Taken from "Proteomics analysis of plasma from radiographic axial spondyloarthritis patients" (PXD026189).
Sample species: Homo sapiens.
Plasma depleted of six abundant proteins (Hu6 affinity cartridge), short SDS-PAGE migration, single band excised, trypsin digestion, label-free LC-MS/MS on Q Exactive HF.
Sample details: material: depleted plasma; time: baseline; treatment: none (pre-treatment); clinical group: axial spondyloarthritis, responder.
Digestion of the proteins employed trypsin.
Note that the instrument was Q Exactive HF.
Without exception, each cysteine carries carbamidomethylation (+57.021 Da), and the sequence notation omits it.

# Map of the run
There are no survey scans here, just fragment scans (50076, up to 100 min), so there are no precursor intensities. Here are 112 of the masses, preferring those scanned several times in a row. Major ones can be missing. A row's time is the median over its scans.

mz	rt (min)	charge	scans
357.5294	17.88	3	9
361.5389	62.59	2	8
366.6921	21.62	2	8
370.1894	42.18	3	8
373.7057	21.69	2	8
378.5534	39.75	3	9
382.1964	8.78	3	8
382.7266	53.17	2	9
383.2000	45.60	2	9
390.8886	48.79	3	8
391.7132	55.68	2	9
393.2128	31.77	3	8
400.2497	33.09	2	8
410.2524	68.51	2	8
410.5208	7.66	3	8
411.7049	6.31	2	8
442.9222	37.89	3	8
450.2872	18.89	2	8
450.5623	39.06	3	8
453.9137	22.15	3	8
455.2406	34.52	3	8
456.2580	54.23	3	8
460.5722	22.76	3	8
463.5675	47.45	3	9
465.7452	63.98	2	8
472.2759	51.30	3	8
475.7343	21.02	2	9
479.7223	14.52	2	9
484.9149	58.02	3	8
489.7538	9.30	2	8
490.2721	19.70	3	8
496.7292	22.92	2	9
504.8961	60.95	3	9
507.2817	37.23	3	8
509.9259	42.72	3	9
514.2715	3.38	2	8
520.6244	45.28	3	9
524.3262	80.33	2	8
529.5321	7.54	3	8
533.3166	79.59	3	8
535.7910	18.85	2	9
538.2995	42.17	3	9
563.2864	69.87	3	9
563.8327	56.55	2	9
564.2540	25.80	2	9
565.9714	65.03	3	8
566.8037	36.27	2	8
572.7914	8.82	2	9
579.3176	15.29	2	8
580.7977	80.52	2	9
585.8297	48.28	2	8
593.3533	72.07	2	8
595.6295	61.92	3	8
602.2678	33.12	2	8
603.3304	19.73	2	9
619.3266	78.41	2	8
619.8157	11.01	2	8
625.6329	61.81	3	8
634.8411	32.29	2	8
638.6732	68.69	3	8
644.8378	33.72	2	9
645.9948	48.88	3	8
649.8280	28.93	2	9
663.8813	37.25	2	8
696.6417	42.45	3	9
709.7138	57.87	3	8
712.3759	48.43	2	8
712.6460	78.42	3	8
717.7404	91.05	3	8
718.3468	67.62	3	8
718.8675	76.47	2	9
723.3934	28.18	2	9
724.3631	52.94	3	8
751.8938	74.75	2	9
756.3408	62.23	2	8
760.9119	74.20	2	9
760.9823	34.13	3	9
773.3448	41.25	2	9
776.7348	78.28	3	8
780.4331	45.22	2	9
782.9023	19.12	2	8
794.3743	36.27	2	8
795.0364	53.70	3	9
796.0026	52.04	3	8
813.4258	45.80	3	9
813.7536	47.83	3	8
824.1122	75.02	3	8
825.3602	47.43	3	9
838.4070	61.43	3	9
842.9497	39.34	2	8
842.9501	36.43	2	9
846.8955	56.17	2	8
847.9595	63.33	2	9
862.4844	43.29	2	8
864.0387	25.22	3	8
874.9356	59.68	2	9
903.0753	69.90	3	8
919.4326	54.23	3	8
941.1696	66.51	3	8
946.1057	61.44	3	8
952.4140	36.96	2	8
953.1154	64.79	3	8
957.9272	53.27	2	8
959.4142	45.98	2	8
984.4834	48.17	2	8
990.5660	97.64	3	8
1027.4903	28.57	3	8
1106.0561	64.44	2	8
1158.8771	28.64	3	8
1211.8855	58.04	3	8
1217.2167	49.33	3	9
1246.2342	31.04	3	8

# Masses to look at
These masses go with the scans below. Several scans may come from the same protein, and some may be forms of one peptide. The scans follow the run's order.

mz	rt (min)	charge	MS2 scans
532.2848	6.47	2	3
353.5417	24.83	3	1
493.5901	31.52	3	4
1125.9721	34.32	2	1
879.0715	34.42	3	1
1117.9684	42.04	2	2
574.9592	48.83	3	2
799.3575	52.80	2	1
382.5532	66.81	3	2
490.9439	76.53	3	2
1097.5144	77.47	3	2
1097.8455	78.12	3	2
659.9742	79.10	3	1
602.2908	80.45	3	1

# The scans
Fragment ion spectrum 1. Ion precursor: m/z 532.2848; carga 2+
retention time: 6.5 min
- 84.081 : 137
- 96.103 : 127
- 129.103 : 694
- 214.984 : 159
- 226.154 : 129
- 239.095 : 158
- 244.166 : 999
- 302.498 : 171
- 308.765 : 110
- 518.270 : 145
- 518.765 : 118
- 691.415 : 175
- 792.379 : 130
Peak labels: 244.17 y2 +PK | 129.10 y1-H2O | 226.15 y2-H2O | 84.08 immonium K-NH3
Top hit: KKM[+15.9949]DPGFPK [60%]
Source protein: 72 kDa type IV collagenase (MMP2, P08253), if the peptide is right

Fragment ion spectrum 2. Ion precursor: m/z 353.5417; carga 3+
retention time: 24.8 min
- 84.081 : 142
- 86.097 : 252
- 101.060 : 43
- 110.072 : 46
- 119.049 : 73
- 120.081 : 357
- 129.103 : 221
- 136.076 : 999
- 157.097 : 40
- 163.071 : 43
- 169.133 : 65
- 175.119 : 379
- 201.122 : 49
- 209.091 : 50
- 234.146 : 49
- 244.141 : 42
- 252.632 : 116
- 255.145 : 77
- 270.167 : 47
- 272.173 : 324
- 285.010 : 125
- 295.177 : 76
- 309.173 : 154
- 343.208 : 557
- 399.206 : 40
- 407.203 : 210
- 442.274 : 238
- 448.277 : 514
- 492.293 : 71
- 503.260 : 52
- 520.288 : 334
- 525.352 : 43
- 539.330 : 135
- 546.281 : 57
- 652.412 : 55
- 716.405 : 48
Peak labels: 175.12 y1 +R | 272.17 y2 +P | 343.21 y3 +A | 442.27 y4 +V | 539.33 y5 +P | 270.17 y5++ | 652.41 y6 +L | 448.28 y8++ +SR | 407.20 b3 +YSR | 520.29 b4 +L | 309.17 b5++ +P | 716.41 b6 +V | 255.15 y2-NH3 | 503.26 b4-NH3 | 492.29 a4 | 244.14 SR internal | 86.10 immonium L/I | 136.08 immonium Y
Top hit: YSRLPVAPR [99%]
Source protein: Complement C1r subcomponent-like protein (C1RL, Q9NZP8)

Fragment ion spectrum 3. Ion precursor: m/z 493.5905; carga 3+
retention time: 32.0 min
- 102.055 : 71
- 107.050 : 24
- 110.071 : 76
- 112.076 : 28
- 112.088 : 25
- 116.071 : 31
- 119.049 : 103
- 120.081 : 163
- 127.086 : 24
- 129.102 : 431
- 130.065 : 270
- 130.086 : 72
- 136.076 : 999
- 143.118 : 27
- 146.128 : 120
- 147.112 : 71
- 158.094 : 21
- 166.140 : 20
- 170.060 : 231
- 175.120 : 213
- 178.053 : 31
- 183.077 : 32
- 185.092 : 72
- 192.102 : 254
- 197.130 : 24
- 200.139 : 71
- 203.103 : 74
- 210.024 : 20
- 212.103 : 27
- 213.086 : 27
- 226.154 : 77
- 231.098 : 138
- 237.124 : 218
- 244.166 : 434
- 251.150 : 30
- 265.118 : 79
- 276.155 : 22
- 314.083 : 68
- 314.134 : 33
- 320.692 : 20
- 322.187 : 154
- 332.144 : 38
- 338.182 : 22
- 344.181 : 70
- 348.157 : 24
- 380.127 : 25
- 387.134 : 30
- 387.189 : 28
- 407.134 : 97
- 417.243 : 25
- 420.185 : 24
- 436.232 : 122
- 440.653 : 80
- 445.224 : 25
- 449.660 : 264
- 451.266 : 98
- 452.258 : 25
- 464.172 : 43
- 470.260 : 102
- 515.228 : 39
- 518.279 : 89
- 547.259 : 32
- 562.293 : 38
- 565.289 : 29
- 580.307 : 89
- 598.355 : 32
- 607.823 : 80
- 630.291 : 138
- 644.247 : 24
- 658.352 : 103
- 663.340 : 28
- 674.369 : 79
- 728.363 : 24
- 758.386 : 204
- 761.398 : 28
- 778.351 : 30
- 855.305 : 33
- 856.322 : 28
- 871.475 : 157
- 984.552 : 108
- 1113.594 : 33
Peak labels: 147.11 y1 +K | 244.17 y2 +P | 470.26 y4 +PQ[+0.9840] | 630.29 y5 +C | 758.39 y6 +K | 871.48 y7 +I | 984.55 y8 +I | 1113.59 y9 +E | 607.82 y10++ +T | 658.35 y11++ +T | 265.12 b2 +YT | 129.10 y1-H2O | 130.09 y1-NH3 | 226.15 y2-H2O | 348.16 b3-H2O | 237.12 a2 | 314.13 TTE-H2O internal | 332.14 TTE internal | 344.18 TEI internal | 387.13 CPQ[+0.9840] internal | 515.23 KCPQ[+0.9840] internal | 102.06 immonium E | 136.08 immonium Y
Top hit: YTTEIIKCPQ[+0.9840]PK [98%]
Source protein: Complement C1r subcomponent (C1R, P00736)

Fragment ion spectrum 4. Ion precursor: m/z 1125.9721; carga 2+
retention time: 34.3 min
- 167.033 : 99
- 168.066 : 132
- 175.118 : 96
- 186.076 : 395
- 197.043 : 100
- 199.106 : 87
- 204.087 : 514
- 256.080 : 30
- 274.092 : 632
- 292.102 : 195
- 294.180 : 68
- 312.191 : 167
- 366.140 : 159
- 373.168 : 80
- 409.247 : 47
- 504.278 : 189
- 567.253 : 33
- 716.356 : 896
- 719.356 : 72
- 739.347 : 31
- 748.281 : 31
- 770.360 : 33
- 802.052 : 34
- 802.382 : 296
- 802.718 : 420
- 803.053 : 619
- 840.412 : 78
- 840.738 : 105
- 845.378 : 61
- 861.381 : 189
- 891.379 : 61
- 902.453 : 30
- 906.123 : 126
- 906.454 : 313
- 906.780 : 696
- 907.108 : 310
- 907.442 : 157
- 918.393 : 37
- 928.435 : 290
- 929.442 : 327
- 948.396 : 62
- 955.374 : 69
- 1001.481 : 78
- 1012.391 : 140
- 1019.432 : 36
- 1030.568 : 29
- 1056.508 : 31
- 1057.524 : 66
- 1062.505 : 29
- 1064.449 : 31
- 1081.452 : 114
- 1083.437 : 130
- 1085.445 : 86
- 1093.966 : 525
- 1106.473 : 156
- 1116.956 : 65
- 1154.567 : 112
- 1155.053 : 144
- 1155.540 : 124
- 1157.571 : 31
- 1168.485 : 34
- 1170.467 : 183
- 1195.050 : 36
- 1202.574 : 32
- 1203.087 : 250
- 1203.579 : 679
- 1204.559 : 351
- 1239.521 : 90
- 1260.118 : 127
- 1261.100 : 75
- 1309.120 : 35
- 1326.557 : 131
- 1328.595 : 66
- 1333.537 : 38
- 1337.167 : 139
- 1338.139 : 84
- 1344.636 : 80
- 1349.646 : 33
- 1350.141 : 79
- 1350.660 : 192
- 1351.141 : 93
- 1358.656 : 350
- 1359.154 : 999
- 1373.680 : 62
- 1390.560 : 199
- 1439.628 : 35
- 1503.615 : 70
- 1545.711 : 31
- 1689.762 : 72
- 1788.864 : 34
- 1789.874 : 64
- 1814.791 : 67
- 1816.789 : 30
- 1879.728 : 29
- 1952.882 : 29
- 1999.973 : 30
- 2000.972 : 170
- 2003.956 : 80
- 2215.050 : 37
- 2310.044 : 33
Peak labels: 175.12 y1 +R | 567.25 y5 | 955.37 y8 +PCM | 1012.39 y9 +G | 1083.44 y10 +A | 1170.47 y11 +S | 1333.54 y12 +Y | 1390.56 y13 +G | 1503.62 y14 +L | 373.17 b3 +KED | 748.28 b6 +SCQ | 861.38 b7 +L | 918.39 b8 +G | 1081.45 b9 +Y | 1168.49 b10 +S | 1239.52 b11 +A | 891.38 y8-CH4SO | 948.40 y9-CH4SO | 1019.43 y10-CH4SO | 1106.47 y11-CH4SO | 1326.56 y13-CH4SO | 1439.63 y14-CH4SO | 1064.45 b9-NH3 | 1093.97 prec-CH4SO++ | 1116.96 prec-H2O++
Top hit: KEDSCQLGYSAGPCMGM[+15.9949]TSR [85%] or KEDSCQLGYSAGPCM[+15.9949]GMTSR [5%]
Too few site-determining ions to place the modification firmly.
Source protein: Protein AMBP (AMBP, P02760)

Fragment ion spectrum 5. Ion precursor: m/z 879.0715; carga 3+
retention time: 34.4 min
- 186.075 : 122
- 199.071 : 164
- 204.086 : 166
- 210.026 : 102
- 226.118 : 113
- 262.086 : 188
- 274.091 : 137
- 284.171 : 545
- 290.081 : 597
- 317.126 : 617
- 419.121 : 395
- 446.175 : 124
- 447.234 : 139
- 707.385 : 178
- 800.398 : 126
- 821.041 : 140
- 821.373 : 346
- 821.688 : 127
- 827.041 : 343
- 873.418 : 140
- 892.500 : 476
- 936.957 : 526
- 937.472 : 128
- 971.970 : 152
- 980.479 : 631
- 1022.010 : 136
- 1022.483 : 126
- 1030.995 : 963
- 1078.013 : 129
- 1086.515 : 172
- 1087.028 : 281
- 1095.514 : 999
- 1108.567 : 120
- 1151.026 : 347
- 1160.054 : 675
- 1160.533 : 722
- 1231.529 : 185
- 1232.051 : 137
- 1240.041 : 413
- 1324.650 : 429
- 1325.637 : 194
Peak labels: 284.17 y2 +HK | 447.23 y3 +Y | 707.39 y5 +FL | 892.50 y7 +GK | 1108.57 y9 +TD | 1324.65 y11 +TD | 936.96 y16++ | 980.48 y17++ +S | 1031.00 y18++ +T | 1095.51 y19++ +E | 1240.04 y21++ +CE | 827.04 y21+++ | 317.13 b3 +GVC | 446.18 b4 +E | 971.97 y17-NH3++ | 1022.48 y18-NH3++ | 1086.52 y19-H2O++ | 1151.03 y20-H2O++ | 1231.53 y21-NH3++ | 262.09 CE-CO internal | 290.08 CE internal | 419.12 CEE internal
Top hit: GVCEETSGAYEKTDTDGKFLYHK [99%]
Source protein: Protein AMBP (AMBP, P02760)

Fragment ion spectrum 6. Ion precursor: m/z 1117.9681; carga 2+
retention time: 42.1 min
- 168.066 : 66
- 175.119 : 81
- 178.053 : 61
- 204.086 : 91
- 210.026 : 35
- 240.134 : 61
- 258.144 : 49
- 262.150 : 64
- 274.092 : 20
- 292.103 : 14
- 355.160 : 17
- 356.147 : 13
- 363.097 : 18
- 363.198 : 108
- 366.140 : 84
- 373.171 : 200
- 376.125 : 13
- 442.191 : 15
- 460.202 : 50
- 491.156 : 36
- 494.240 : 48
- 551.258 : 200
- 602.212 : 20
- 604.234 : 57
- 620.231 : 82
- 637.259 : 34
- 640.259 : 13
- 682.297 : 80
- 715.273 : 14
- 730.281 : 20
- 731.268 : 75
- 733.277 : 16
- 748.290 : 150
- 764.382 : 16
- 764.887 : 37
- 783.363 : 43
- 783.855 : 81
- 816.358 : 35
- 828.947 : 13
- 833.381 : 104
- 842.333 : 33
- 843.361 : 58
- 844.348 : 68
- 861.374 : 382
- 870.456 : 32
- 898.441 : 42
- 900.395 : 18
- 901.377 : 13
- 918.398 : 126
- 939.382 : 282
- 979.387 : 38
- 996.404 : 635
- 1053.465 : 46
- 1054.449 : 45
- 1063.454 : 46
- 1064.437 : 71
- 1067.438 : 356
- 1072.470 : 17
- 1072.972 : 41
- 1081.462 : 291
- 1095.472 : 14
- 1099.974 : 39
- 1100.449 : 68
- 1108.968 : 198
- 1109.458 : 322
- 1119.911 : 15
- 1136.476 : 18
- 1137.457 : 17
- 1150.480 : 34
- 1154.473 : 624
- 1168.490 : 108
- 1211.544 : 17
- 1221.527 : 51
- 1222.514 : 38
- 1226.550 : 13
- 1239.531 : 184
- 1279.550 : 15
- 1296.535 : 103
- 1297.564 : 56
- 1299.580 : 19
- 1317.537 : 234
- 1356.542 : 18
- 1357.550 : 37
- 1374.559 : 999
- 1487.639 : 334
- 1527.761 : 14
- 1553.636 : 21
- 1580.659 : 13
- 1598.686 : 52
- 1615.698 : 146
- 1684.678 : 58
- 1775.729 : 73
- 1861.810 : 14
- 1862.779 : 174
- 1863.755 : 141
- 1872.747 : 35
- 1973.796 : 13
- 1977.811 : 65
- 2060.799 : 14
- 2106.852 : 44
Relative to scan 4, this peptide measures about 16.01 Da lighter. Shared peaks include that scan's b3, b6, b7, b8, b9, b10, b11 and y1. Moved by the same mass: that scan's y5 to 551.26, y8 to 939.38, y9 to 996.40, y10 to 1067.44, y11 to 1154.47.
Peak labels: 175.12 y1 +R | 262.15 y2 +S | 363.20 y3 +T | 494.24 y4 +M | 551.26 y5 +G | 682.30 y6 +M | 842.33 y7 +C | 939.38 y8 +P | 996.40 y9 +G | 1067.44 y10 +A | 1154.47 y11 +S | 1317.54 y12 +Y | 1374.56 y13 +G | 1487.64 y14 +L | 1615.70 y15 +Q | 1775.73 y16 +C | 1862.78 y17 +S | 1977.81 y18 +D | 2106.85 y19 +E | 258.14 b2 +KE | 373.17 b3 +D | 460.20 b4 +S | 620.23 b5 +C | 748.29 b6 +Q | 861.37 b7 +L | 918.40 b8 +G | 1081.46 b9 +Y | 1168.49 b10 +S | 1239.53 b11 +A | 1296.54 b12 +G | 1553.64 b14 +PC | 1684.68 b15 +M | 1872.75 b17 +GM | 1973.80 b18 +T | 2060.80 b19 +S | 979.39 y9-NH3 | 1136.48 y11-H2O | 1137.46 y11-NH3 | 1356.54 y13-H2O | 1598.69 y15-NH3 | 240.13 b2-H2O | 355.16 b3-H2O | 356.15 b3-NH3 | 442.19 b4-H2O | 730.28 b6-H2O | 731.27 b6-NH3 | 843.36 b7-H2O | 844.35 b7-NH3 | 900.40 b8-H2O | 901.38 b8-NH3 | 1063.45 b9-H2O | 1064.44 b9-NH3 | 1150.48 b10-H2O | 1221.53 b11-H2O | 1222.51 b11-NH3 | 640.26 b12-NH3++ | 833.38 a7 | 1053.47 a9 | 1108.97 prec-H2O++ | 1109.46 prec-NH3++ | 363.10 DSC internal | 376.13 SCQ internal | 491.16 DSCQ internal
Top hit: KEDSCQLGYSAGPCMGMTSR [99%]
Source protein: Protein AMBP (AMBP, P02760)

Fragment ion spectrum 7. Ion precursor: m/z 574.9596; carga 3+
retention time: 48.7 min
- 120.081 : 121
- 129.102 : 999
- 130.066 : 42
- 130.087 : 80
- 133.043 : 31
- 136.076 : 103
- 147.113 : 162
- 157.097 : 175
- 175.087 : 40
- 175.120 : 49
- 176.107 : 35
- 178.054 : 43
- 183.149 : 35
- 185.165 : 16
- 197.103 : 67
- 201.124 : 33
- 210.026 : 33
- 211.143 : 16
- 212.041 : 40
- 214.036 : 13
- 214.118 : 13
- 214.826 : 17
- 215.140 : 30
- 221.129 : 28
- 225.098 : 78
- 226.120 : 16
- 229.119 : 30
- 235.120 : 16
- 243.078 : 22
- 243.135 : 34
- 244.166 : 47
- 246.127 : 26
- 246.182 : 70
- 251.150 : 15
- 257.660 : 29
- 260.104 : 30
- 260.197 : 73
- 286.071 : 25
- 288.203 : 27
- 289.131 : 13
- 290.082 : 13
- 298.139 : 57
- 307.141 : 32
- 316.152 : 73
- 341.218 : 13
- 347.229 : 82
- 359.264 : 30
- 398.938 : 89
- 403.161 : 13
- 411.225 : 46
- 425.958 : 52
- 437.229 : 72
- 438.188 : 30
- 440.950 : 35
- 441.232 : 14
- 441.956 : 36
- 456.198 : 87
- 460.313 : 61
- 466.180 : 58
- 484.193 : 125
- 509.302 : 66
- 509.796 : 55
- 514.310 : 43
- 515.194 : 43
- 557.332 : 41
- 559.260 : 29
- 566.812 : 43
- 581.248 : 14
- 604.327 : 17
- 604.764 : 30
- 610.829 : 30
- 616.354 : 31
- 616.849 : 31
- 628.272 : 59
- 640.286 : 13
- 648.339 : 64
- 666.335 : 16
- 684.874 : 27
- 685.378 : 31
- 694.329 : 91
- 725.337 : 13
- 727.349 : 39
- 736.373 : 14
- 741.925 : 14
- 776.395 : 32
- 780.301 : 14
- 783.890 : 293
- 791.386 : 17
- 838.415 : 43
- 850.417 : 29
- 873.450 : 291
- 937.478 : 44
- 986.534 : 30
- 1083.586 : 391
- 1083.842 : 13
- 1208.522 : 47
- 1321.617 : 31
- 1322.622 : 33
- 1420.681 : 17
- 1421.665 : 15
Peak labels: 147.11 y1 +K | 246.18 y2 +V | 359.26 y3 +I | 648.34 y5 +CE | 776.40 y6 +Q | 873.45 y7 +P | 437.23 y7++ | 986.53 y8 +L | 1083.59 y9 +P | 610.83 y10++ +H | 783.89 y13++ +GW[+15.9949]S | 157.10 b2 +GV | 214.12 b3 +G | 640.29 b6 +W[+15.9949]SH | 850.42 b8 +PL | 130.09 y1-NH3 | 129.10 a2 | 183.15 PL-CO internal | 197.10 SH-CO internal | 211.14 PL internal | 215.14 EI-CO internal | 225.10 SH internal | 226.12 PQ internal | 235.12 HP internal | 243.14 EI internal | 260.10 GW[+15.9949] internal | 290.08 CE internal | 484.19 GW[+15.9949]SH internal | 515.19 PQCE internal | 628.27 PQCEI internal | 727.35 PQCEIV internal | 133.04 immonium C(cam)
Top hit: GVGW[+15.9949]SHPLPQCEIVK [70%]
Source protein: C4b-binding protein alpha chain (C4BPA, P04003), if the peptide is right

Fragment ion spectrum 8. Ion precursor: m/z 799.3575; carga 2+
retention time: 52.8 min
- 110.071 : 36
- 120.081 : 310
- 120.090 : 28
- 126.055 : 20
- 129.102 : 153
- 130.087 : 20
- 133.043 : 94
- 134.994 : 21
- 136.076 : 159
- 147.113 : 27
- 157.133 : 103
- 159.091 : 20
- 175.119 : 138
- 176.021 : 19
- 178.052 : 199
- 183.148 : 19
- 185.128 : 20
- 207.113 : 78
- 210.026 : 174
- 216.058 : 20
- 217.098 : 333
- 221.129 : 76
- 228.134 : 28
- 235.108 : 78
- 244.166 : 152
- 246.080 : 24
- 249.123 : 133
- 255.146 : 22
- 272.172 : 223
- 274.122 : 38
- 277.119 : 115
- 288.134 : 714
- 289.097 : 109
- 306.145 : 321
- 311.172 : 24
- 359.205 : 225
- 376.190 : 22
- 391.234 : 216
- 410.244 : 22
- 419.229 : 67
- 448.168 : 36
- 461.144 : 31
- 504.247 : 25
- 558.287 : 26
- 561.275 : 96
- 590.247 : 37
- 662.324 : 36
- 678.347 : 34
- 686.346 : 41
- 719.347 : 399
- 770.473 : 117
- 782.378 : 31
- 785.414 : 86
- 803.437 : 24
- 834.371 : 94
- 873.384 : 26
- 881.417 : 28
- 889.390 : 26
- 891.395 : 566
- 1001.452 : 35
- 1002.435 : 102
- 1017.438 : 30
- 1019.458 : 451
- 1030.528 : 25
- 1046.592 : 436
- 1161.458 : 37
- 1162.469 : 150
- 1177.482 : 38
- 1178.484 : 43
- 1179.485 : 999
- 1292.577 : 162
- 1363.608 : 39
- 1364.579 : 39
Peak labels: 175.12 y1 +R | 272.17 y2 +P | 359.21 y3 +S | 561.28 y4 +W[+15.9949] | 662.32 y5 +T | 719.35 y6 +G | 834.37 y7 +D | 891.40 y8 +G | 1019.46 y9 +Q | 1179.49 y10 +C | 590.25 y10++ | 1292.58 y11 +I | 1363.61 y12 +A | 235.11 b2 +FS | 306.15 b3 +A | 419.23 b4 +I | 255.15 y2-NH3 | 873.38 y8-H2O | 1001.45 y9-H2O | 1002.44 y9-NH3 | 1162.47 y10-NH3 | 217.10 b2-H2O | 288.13 b3-H2O | 207.11 a2 | 391.23 a4 | 157.13 AI-CO internal | 185.13 AI internal | 274.12 IC internal | 289.10 CQ internal | 461.14 CQGD internal | 120.08 immonium F | 133.04 immonium C(cam) | 159.09 immonium W
Top hit: FSAICQGDGTW[+15.9949]SPR [90%]
Source protein: C4b-binding protein alpha chain (C4BPA, P04003)

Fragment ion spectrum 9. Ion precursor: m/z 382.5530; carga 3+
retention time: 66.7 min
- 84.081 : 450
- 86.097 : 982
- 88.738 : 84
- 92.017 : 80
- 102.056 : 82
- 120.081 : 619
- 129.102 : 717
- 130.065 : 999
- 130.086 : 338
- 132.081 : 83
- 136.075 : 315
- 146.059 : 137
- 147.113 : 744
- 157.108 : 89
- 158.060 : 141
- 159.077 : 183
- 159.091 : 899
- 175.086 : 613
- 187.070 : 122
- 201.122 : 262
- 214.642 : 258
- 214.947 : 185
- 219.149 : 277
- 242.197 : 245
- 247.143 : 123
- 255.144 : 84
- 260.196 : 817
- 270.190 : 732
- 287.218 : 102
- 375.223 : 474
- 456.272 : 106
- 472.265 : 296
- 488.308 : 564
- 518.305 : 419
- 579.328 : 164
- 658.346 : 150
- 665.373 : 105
Peak labels: 147.11 y1 +K | 260.20 y2 +L | 375.22 y3 +D | 488.31 y4 +I | 658.35 b6 | 129.10 y1-H2O | 130.09 y1-NH3 | 84.08 immonium K-NH3 | 86.10 immonium L/I
Top hit: TTNLDIIDLK [85%]
Source protein: MAM domain-containing glycosylphosphatidylinositol anchor protein 2 (MDGA2, Q7Z553)

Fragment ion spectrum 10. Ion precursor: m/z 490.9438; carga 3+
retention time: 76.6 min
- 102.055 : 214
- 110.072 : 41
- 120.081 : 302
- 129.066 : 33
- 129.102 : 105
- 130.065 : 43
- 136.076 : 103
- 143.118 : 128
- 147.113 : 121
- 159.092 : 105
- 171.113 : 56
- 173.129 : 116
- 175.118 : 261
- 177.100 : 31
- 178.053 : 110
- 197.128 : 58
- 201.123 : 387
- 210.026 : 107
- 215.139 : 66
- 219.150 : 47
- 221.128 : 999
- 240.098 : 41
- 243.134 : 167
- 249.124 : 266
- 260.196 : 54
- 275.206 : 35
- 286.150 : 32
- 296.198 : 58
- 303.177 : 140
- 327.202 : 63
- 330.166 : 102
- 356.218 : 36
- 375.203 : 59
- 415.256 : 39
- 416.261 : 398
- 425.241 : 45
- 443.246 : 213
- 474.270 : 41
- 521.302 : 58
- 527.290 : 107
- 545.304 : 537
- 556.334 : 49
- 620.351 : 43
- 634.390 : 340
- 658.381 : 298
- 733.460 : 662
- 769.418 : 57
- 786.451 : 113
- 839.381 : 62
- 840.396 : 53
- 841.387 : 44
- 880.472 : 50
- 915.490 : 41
Peak labels: 175.12 y1 +R | 303.18 y2 +Q | 416.26 y3 +L | 545.30 y4 +E | 658.38 y5 +L | 786.45 y6 +Q | 915.49 y7 +E | 201.12 b2 +LS | 443.25 b4 +LE | 556.33 b5 +I | 286.15 y2-NH3 | 527.29 y4-H2O | 769.42 y6-NH3 | 296.20 b3-H2O | 425.24 b4-H2O | 173.13 a2 | 415.26 a4 | 330.17 SLE internal | 356.22 LEI internal | 102.06 immonium E
Top hit: LSLEIEQLELQR [99%]
Source protein: C4b-binding protein alpha chain (C4BPA, P04003)

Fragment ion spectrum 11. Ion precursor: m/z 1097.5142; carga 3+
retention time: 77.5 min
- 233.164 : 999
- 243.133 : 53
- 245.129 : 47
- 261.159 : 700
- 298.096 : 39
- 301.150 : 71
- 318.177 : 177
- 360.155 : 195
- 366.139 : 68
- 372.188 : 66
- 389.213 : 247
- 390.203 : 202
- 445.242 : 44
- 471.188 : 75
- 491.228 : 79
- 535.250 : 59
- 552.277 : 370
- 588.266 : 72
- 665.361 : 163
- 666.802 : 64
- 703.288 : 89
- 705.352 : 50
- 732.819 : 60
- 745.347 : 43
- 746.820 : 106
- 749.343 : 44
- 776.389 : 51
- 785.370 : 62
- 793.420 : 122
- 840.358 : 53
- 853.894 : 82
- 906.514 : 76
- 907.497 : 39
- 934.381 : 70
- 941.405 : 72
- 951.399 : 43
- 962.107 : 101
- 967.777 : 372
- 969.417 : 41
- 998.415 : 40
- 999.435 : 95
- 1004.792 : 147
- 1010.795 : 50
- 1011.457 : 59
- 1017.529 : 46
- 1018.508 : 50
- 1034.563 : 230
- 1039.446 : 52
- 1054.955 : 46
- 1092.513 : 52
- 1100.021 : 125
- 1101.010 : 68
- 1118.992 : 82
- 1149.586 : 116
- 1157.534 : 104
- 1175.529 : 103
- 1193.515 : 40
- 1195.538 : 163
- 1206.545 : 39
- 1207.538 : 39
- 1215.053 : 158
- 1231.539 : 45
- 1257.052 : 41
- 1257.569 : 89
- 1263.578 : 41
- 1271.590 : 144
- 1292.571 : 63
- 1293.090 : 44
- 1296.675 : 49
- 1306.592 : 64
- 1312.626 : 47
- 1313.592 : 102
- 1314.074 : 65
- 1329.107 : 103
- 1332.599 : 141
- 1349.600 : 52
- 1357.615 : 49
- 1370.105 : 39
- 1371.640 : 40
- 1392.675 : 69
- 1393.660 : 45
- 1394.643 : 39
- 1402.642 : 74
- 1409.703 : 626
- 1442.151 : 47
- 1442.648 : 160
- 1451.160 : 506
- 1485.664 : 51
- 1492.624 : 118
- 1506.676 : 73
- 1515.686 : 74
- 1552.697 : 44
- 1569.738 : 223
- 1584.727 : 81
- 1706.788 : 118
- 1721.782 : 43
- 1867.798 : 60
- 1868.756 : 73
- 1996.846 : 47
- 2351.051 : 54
Peak labels: 318.18 y3 +NGK | 389.21 y4 +A | 552.28 y5 +Y | 665.36 y6 +I | 793.42 y7 +Q | 906.51 y8 +L | 1034.56 y9 +Q | 1149.59 y10 +D | 1409.70 y12 +PY | 705.35 y12++ | 1569.74 y13 +C | 785.37 y13++ | 1706.79 y14 +H | 853.89 y14++ | 1100.02 y18++ | 1157.53 y19++ +D | 1215.05 y20++ +D | 1271.59 y21++ +I | 1329.11 y22++ +D | 1402.64 y23++ +F | 1451.16 y24++ +P | 967.78 y24+++ | 1515.69 y25++ +E | 1010.80 y25+++ | 261.16 b2 +FL | 390.20 b3 +E | 749.34 b6 +PFD | 1357.62 b11 | 1485.66 b12 +Q | 1584.73 b13 +V | 1721.78 b14 +H | 941.41 b15++ +C | 1313.59 b21++ | 301.15 y3-NH3 | 535.25 y5-NH3 | 776.39 y7-NH3 | 445.24 y8-NH3++ | 1017.53 y9-NH3 | 1392.68 y12-NH3 | 1552.70 y13-NH3 | 1206.55 y20-NH3++ | 1442.15 y24-H2O++ | 1506.68 y25-H2O++ | 372.19 b3-H2O | 1442.65 b23-H2O++ | 233.16 a2 | 243.13 LE internal | 245.13 PF internal | 298.10 HC internal | 360.16 PFD internal | 588.27 PFDID internal | 703.29 PFDIDD internal | 745.35 PYDQLQ internal
Top hit: FLEPFDIDDHQQVHCPYDQLQIYANGK [99%]
Source protein: Complement C1r subcomponent (C1R, P00736)

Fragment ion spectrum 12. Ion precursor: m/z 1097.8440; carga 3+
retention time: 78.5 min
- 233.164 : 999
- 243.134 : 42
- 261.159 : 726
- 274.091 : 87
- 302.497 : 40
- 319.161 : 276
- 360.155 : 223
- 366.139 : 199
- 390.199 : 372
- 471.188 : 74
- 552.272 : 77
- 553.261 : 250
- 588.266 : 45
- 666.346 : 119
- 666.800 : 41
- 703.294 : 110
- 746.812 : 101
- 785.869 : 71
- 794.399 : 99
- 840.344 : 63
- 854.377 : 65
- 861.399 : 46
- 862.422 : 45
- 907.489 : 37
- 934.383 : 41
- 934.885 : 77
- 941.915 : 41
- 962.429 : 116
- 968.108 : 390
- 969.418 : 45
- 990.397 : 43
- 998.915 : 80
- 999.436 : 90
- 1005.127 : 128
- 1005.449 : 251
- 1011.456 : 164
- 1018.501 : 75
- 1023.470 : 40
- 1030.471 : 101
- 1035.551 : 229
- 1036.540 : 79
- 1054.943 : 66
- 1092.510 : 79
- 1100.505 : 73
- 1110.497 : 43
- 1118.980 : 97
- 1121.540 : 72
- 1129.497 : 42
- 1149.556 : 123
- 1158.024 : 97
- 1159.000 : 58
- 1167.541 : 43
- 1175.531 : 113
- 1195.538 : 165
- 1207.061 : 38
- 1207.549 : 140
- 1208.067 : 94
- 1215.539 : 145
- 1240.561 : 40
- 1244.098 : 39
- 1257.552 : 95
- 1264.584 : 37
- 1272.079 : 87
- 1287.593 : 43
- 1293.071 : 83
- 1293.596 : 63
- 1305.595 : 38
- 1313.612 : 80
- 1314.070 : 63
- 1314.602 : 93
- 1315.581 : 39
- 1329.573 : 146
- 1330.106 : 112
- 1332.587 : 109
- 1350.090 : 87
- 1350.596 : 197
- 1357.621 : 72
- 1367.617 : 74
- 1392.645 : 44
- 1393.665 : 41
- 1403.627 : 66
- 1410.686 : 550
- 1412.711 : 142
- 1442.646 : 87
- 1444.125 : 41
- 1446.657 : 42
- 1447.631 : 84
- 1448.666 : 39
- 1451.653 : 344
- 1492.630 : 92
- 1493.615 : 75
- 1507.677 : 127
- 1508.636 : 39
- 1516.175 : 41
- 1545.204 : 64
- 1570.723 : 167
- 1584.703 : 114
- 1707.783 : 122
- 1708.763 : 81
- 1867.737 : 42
Compared with scan 11, the neutral mass is about 0.99 Da heavier. The peaks in common include scan 11's b2, b3, b11 and b13. Shifted by that mass: scan 11's y3 to 319.16, y5 to 553.26, y6 to 666.35, y7 to 794.40, y8 to 907.49.
Peak labels: 319.16 y3 +N[+0.9840]GK | 553.26 y5 +YA | 666.35 y6 +I | 794.40 y7 +Q | 907.49 y8 +L | 1035.55 y9 +Q | 1313.61 y11 +YD | 1410.69 y12 +P | 1570.72 y13 +C | 785.87 y13++ | 1707.78 y14 +H | 854.38 y14++ | 1100.51 y18++ | 1158.02 y19++ +D | 1215.54 y20++ +D | 1272.08 y21++ +I | 1329.57 y22++ +D | 968.11 y24+++ +PF | 1516.18 y25++ +E | 261.16 b2 +FL | 390.20 b3 +E | 862.42 b7 | 1092.51 b9 +DD | 1357.62 b11 +HQ | 1584.70 b13 +QV | 861.40 b14++ +H | 1451.65 b23++ | 1018.50 y9-NH3 | 1393.67 y12-NH3 | 1023.47 y17-NH3++ | 1507.68 y25-NH3++ | 1240.56 b20-H2O++ | 1442.65 b23-H2O++ | 233.16 a2 | 243.13 LE internal | 360.16 PFD internal | 588.27 PFDID internal | 703.29 PFDIDD internal
Top hit: FLEPFDIDDHQQVHCPYDQLQIYAN[+0.9840]GK [90%]
Source protein: Complement C1r subcomponent (C1R, P00736)

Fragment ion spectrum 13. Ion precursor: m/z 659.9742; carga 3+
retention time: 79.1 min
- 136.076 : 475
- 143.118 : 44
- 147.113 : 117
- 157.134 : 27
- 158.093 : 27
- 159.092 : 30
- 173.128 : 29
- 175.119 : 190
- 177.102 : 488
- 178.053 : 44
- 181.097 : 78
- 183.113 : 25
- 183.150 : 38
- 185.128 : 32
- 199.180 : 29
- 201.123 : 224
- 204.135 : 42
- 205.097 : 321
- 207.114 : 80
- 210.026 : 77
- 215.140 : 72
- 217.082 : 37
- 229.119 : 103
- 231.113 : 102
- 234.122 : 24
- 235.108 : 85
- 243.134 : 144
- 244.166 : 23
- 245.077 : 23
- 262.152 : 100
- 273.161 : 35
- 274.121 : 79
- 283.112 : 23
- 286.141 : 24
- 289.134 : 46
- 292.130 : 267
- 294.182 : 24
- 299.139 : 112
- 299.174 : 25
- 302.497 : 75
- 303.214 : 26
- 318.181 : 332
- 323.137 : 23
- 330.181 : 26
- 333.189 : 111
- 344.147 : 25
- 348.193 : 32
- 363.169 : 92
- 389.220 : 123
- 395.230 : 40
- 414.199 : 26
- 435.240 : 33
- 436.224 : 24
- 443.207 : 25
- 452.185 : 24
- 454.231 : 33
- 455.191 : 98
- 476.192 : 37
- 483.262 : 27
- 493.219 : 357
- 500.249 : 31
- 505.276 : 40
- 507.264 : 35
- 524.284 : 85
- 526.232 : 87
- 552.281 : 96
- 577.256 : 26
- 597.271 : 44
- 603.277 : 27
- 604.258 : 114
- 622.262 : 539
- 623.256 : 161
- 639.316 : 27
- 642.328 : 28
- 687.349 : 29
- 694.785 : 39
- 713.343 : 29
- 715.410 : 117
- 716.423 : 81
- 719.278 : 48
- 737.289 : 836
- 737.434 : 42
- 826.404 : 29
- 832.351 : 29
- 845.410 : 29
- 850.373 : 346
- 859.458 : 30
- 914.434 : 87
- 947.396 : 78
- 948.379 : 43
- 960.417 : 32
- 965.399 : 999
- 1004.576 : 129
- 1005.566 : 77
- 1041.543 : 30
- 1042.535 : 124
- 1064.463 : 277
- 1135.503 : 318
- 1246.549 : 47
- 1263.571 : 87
Peak labels: 175.12 y1 +R | 262.15 y2 +S | 333.19 y3 +A | 493.22 y4 +C | 622.26 y5 +E | 737.29 y6 +D | 850.37 y7 +L | 965.40 y8 +D | 1064.46 y9 +V | 1135.50 y10 +A | 1263.57 y11 +Q | 205.10 b2 +GF | 318.18 b3 +L | 389.22 b4 +A | 552.28 b5 +Y | 914.43 b8 +YQA | 158.09 y1-NH3 | 476.19 y4-NH3 | 604.26 y5-H2O | 719.28 y6-H2O | 947.40 y8-H2O | 948.38 y8-NH3 | 1246.55 y11-NH3 | 177.10 a2 | 524.28 a5 | 157.13 LA-CO internal | 185.13 LA internal | 201.12 DL-CO internal | 207.11 AY-CO internal | 217.08 DE-CO internal | 229.12 DL internal | 235.11 AY internal | 245.08 DE internal | 286.14 AVD internal | 292.13 YQ internal | 299.17 QAV internal | 344.15 DLD internal | 348.19 LAY internal | 363.17 YQA internal | 414.20 QAVD internal | 455.19 YYQ internal | 526.23 AYYQ internal | 136.08 immonium Y
Top hit: GFLAYYQAVDLDECASR [99%]
Source protein: Complement C1r subcomponent (C1R, P00736)

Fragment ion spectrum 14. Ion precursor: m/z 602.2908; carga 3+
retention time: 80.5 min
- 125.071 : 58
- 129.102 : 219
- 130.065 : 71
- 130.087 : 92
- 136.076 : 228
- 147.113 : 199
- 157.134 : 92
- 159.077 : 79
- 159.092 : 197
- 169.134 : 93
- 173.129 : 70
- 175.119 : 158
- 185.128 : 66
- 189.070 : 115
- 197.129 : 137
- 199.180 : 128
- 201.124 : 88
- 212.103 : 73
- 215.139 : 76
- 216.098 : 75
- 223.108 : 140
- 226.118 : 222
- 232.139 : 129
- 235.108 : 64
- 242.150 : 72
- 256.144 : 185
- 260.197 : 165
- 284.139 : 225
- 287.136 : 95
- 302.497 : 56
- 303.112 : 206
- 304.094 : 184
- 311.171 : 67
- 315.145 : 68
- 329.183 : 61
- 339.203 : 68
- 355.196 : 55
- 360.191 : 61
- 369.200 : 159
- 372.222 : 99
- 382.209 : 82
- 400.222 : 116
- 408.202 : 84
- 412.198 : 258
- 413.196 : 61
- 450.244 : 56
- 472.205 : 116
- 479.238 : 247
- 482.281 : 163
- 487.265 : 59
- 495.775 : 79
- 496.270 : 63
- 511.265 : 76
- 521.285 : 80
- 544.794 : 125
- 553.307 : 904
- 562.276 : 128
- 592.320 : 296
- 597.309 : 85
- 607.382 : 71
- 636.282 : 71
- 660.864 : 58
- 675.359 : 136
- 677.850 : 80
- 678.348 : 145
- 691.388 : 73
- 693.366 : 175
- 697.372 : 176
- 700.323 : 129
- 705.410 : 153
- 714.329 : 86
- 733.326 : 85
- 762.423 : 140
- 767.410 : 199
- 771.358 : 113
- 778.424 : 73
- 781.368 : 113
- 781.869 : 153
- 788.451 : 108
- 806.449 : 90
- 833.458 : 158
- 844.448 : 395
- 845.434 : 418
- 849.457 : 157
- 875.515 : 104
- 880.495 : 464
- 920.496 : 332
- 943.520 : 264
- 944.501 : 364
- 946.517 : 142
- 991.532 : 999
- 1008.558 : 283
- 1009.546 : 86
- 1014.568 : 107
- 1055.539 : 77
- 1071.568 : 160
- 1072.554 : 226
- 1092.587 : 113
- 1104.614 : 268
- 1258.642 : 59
Peak labels: 175.12 y1 +R | 232.14 y2 +G | 369.20 y3 +H | 482.28 y4 +I | 597.31 y5 +N[+0.9840] | 845.43 y7 +FT | 944.50 y8 +V | 1072.55 y9 +Q | 1258.64 y10 +W | 678.35 y11++ +P | 189.07 b2 +MG | 303.11 b3 +N | 733.33 b6 +FPW | 1055.54 y9-NH3 | 159.09 immonium W
Top hit: MGNFPWQVFTN[+0.9840]IHGR [60%] or MGNFPWQ[+0.9840]VFTNIHGR [30%]
Too few site-determining ions to place the modification firmly.
Source protein: Complement C1r subcomponent (C1R, P00736)

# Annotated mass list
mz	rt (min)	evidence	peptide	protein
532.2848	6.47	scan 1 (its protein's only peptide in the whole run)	KKM[+15.9949]DPGFPK (uncertain)	MMP2, if the peptide is right (rests on one peptide)
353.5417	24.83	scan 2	YSRLPVAPR	C1RL
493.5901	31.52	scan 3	YTTEIIKCPQ[+0.9840]PK	C1R
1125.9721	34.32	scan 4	KEDSCQLGYSAGPCMGM[+15.9949]TSR (site uncertain)	AMBP
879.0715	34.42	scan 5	GVCEETSGAYEKTDTDGKFLYHK	AMBP
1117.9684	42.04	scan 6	KEDSCQLGYSAGPCMGMTSR	AMBP
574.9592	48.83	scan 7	GVGW[+15.9949]SHPLPQCEIVK (uncertain)	C4BPA, if the peptide is right
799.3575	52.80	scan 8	FSAICQGDGTW[+15.9949]SPR	C4BPA
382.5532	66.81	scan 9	TTNLDIIDLK	MDGA2
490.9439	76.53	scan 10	LSLEIEQLELQR	C4BPA
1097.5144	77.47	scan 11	FLEPFDIDDHQQVHCPYDQLQIYANGK	C1R
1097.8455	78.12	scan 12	FLEPFDIDDHQQVHCPYDQLQIYAN[+0.9840]GK	C1R
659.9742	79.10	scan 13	GFLAYYQAVDLDECASR	C1R
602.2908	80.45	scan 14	MGNFPWQVFTN[+0.9840]IHGR (site uncertain)	C1R

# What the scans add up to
- Scans 3, 11, 12, 13 and 14: 4 peptides of Complement C1r subcomponent (C1R, P00736). These scans cover residues 133-149, 236-262, 302-313 and 472-486 of its 705 residues.
- Scans 4, 5 and 6: 2 peptides of Protein AMBP (AMBP, P02760). These scans cover residues 89-111 and 227-246 of its 352 residues.
- Scans 8 and 10: 2 peptides of C4b-binding protein alpha chain (C4BPA, P04003). These scans cover residues 405-418 and 574-585 of its 597 residues. Scan 7 may belong here too.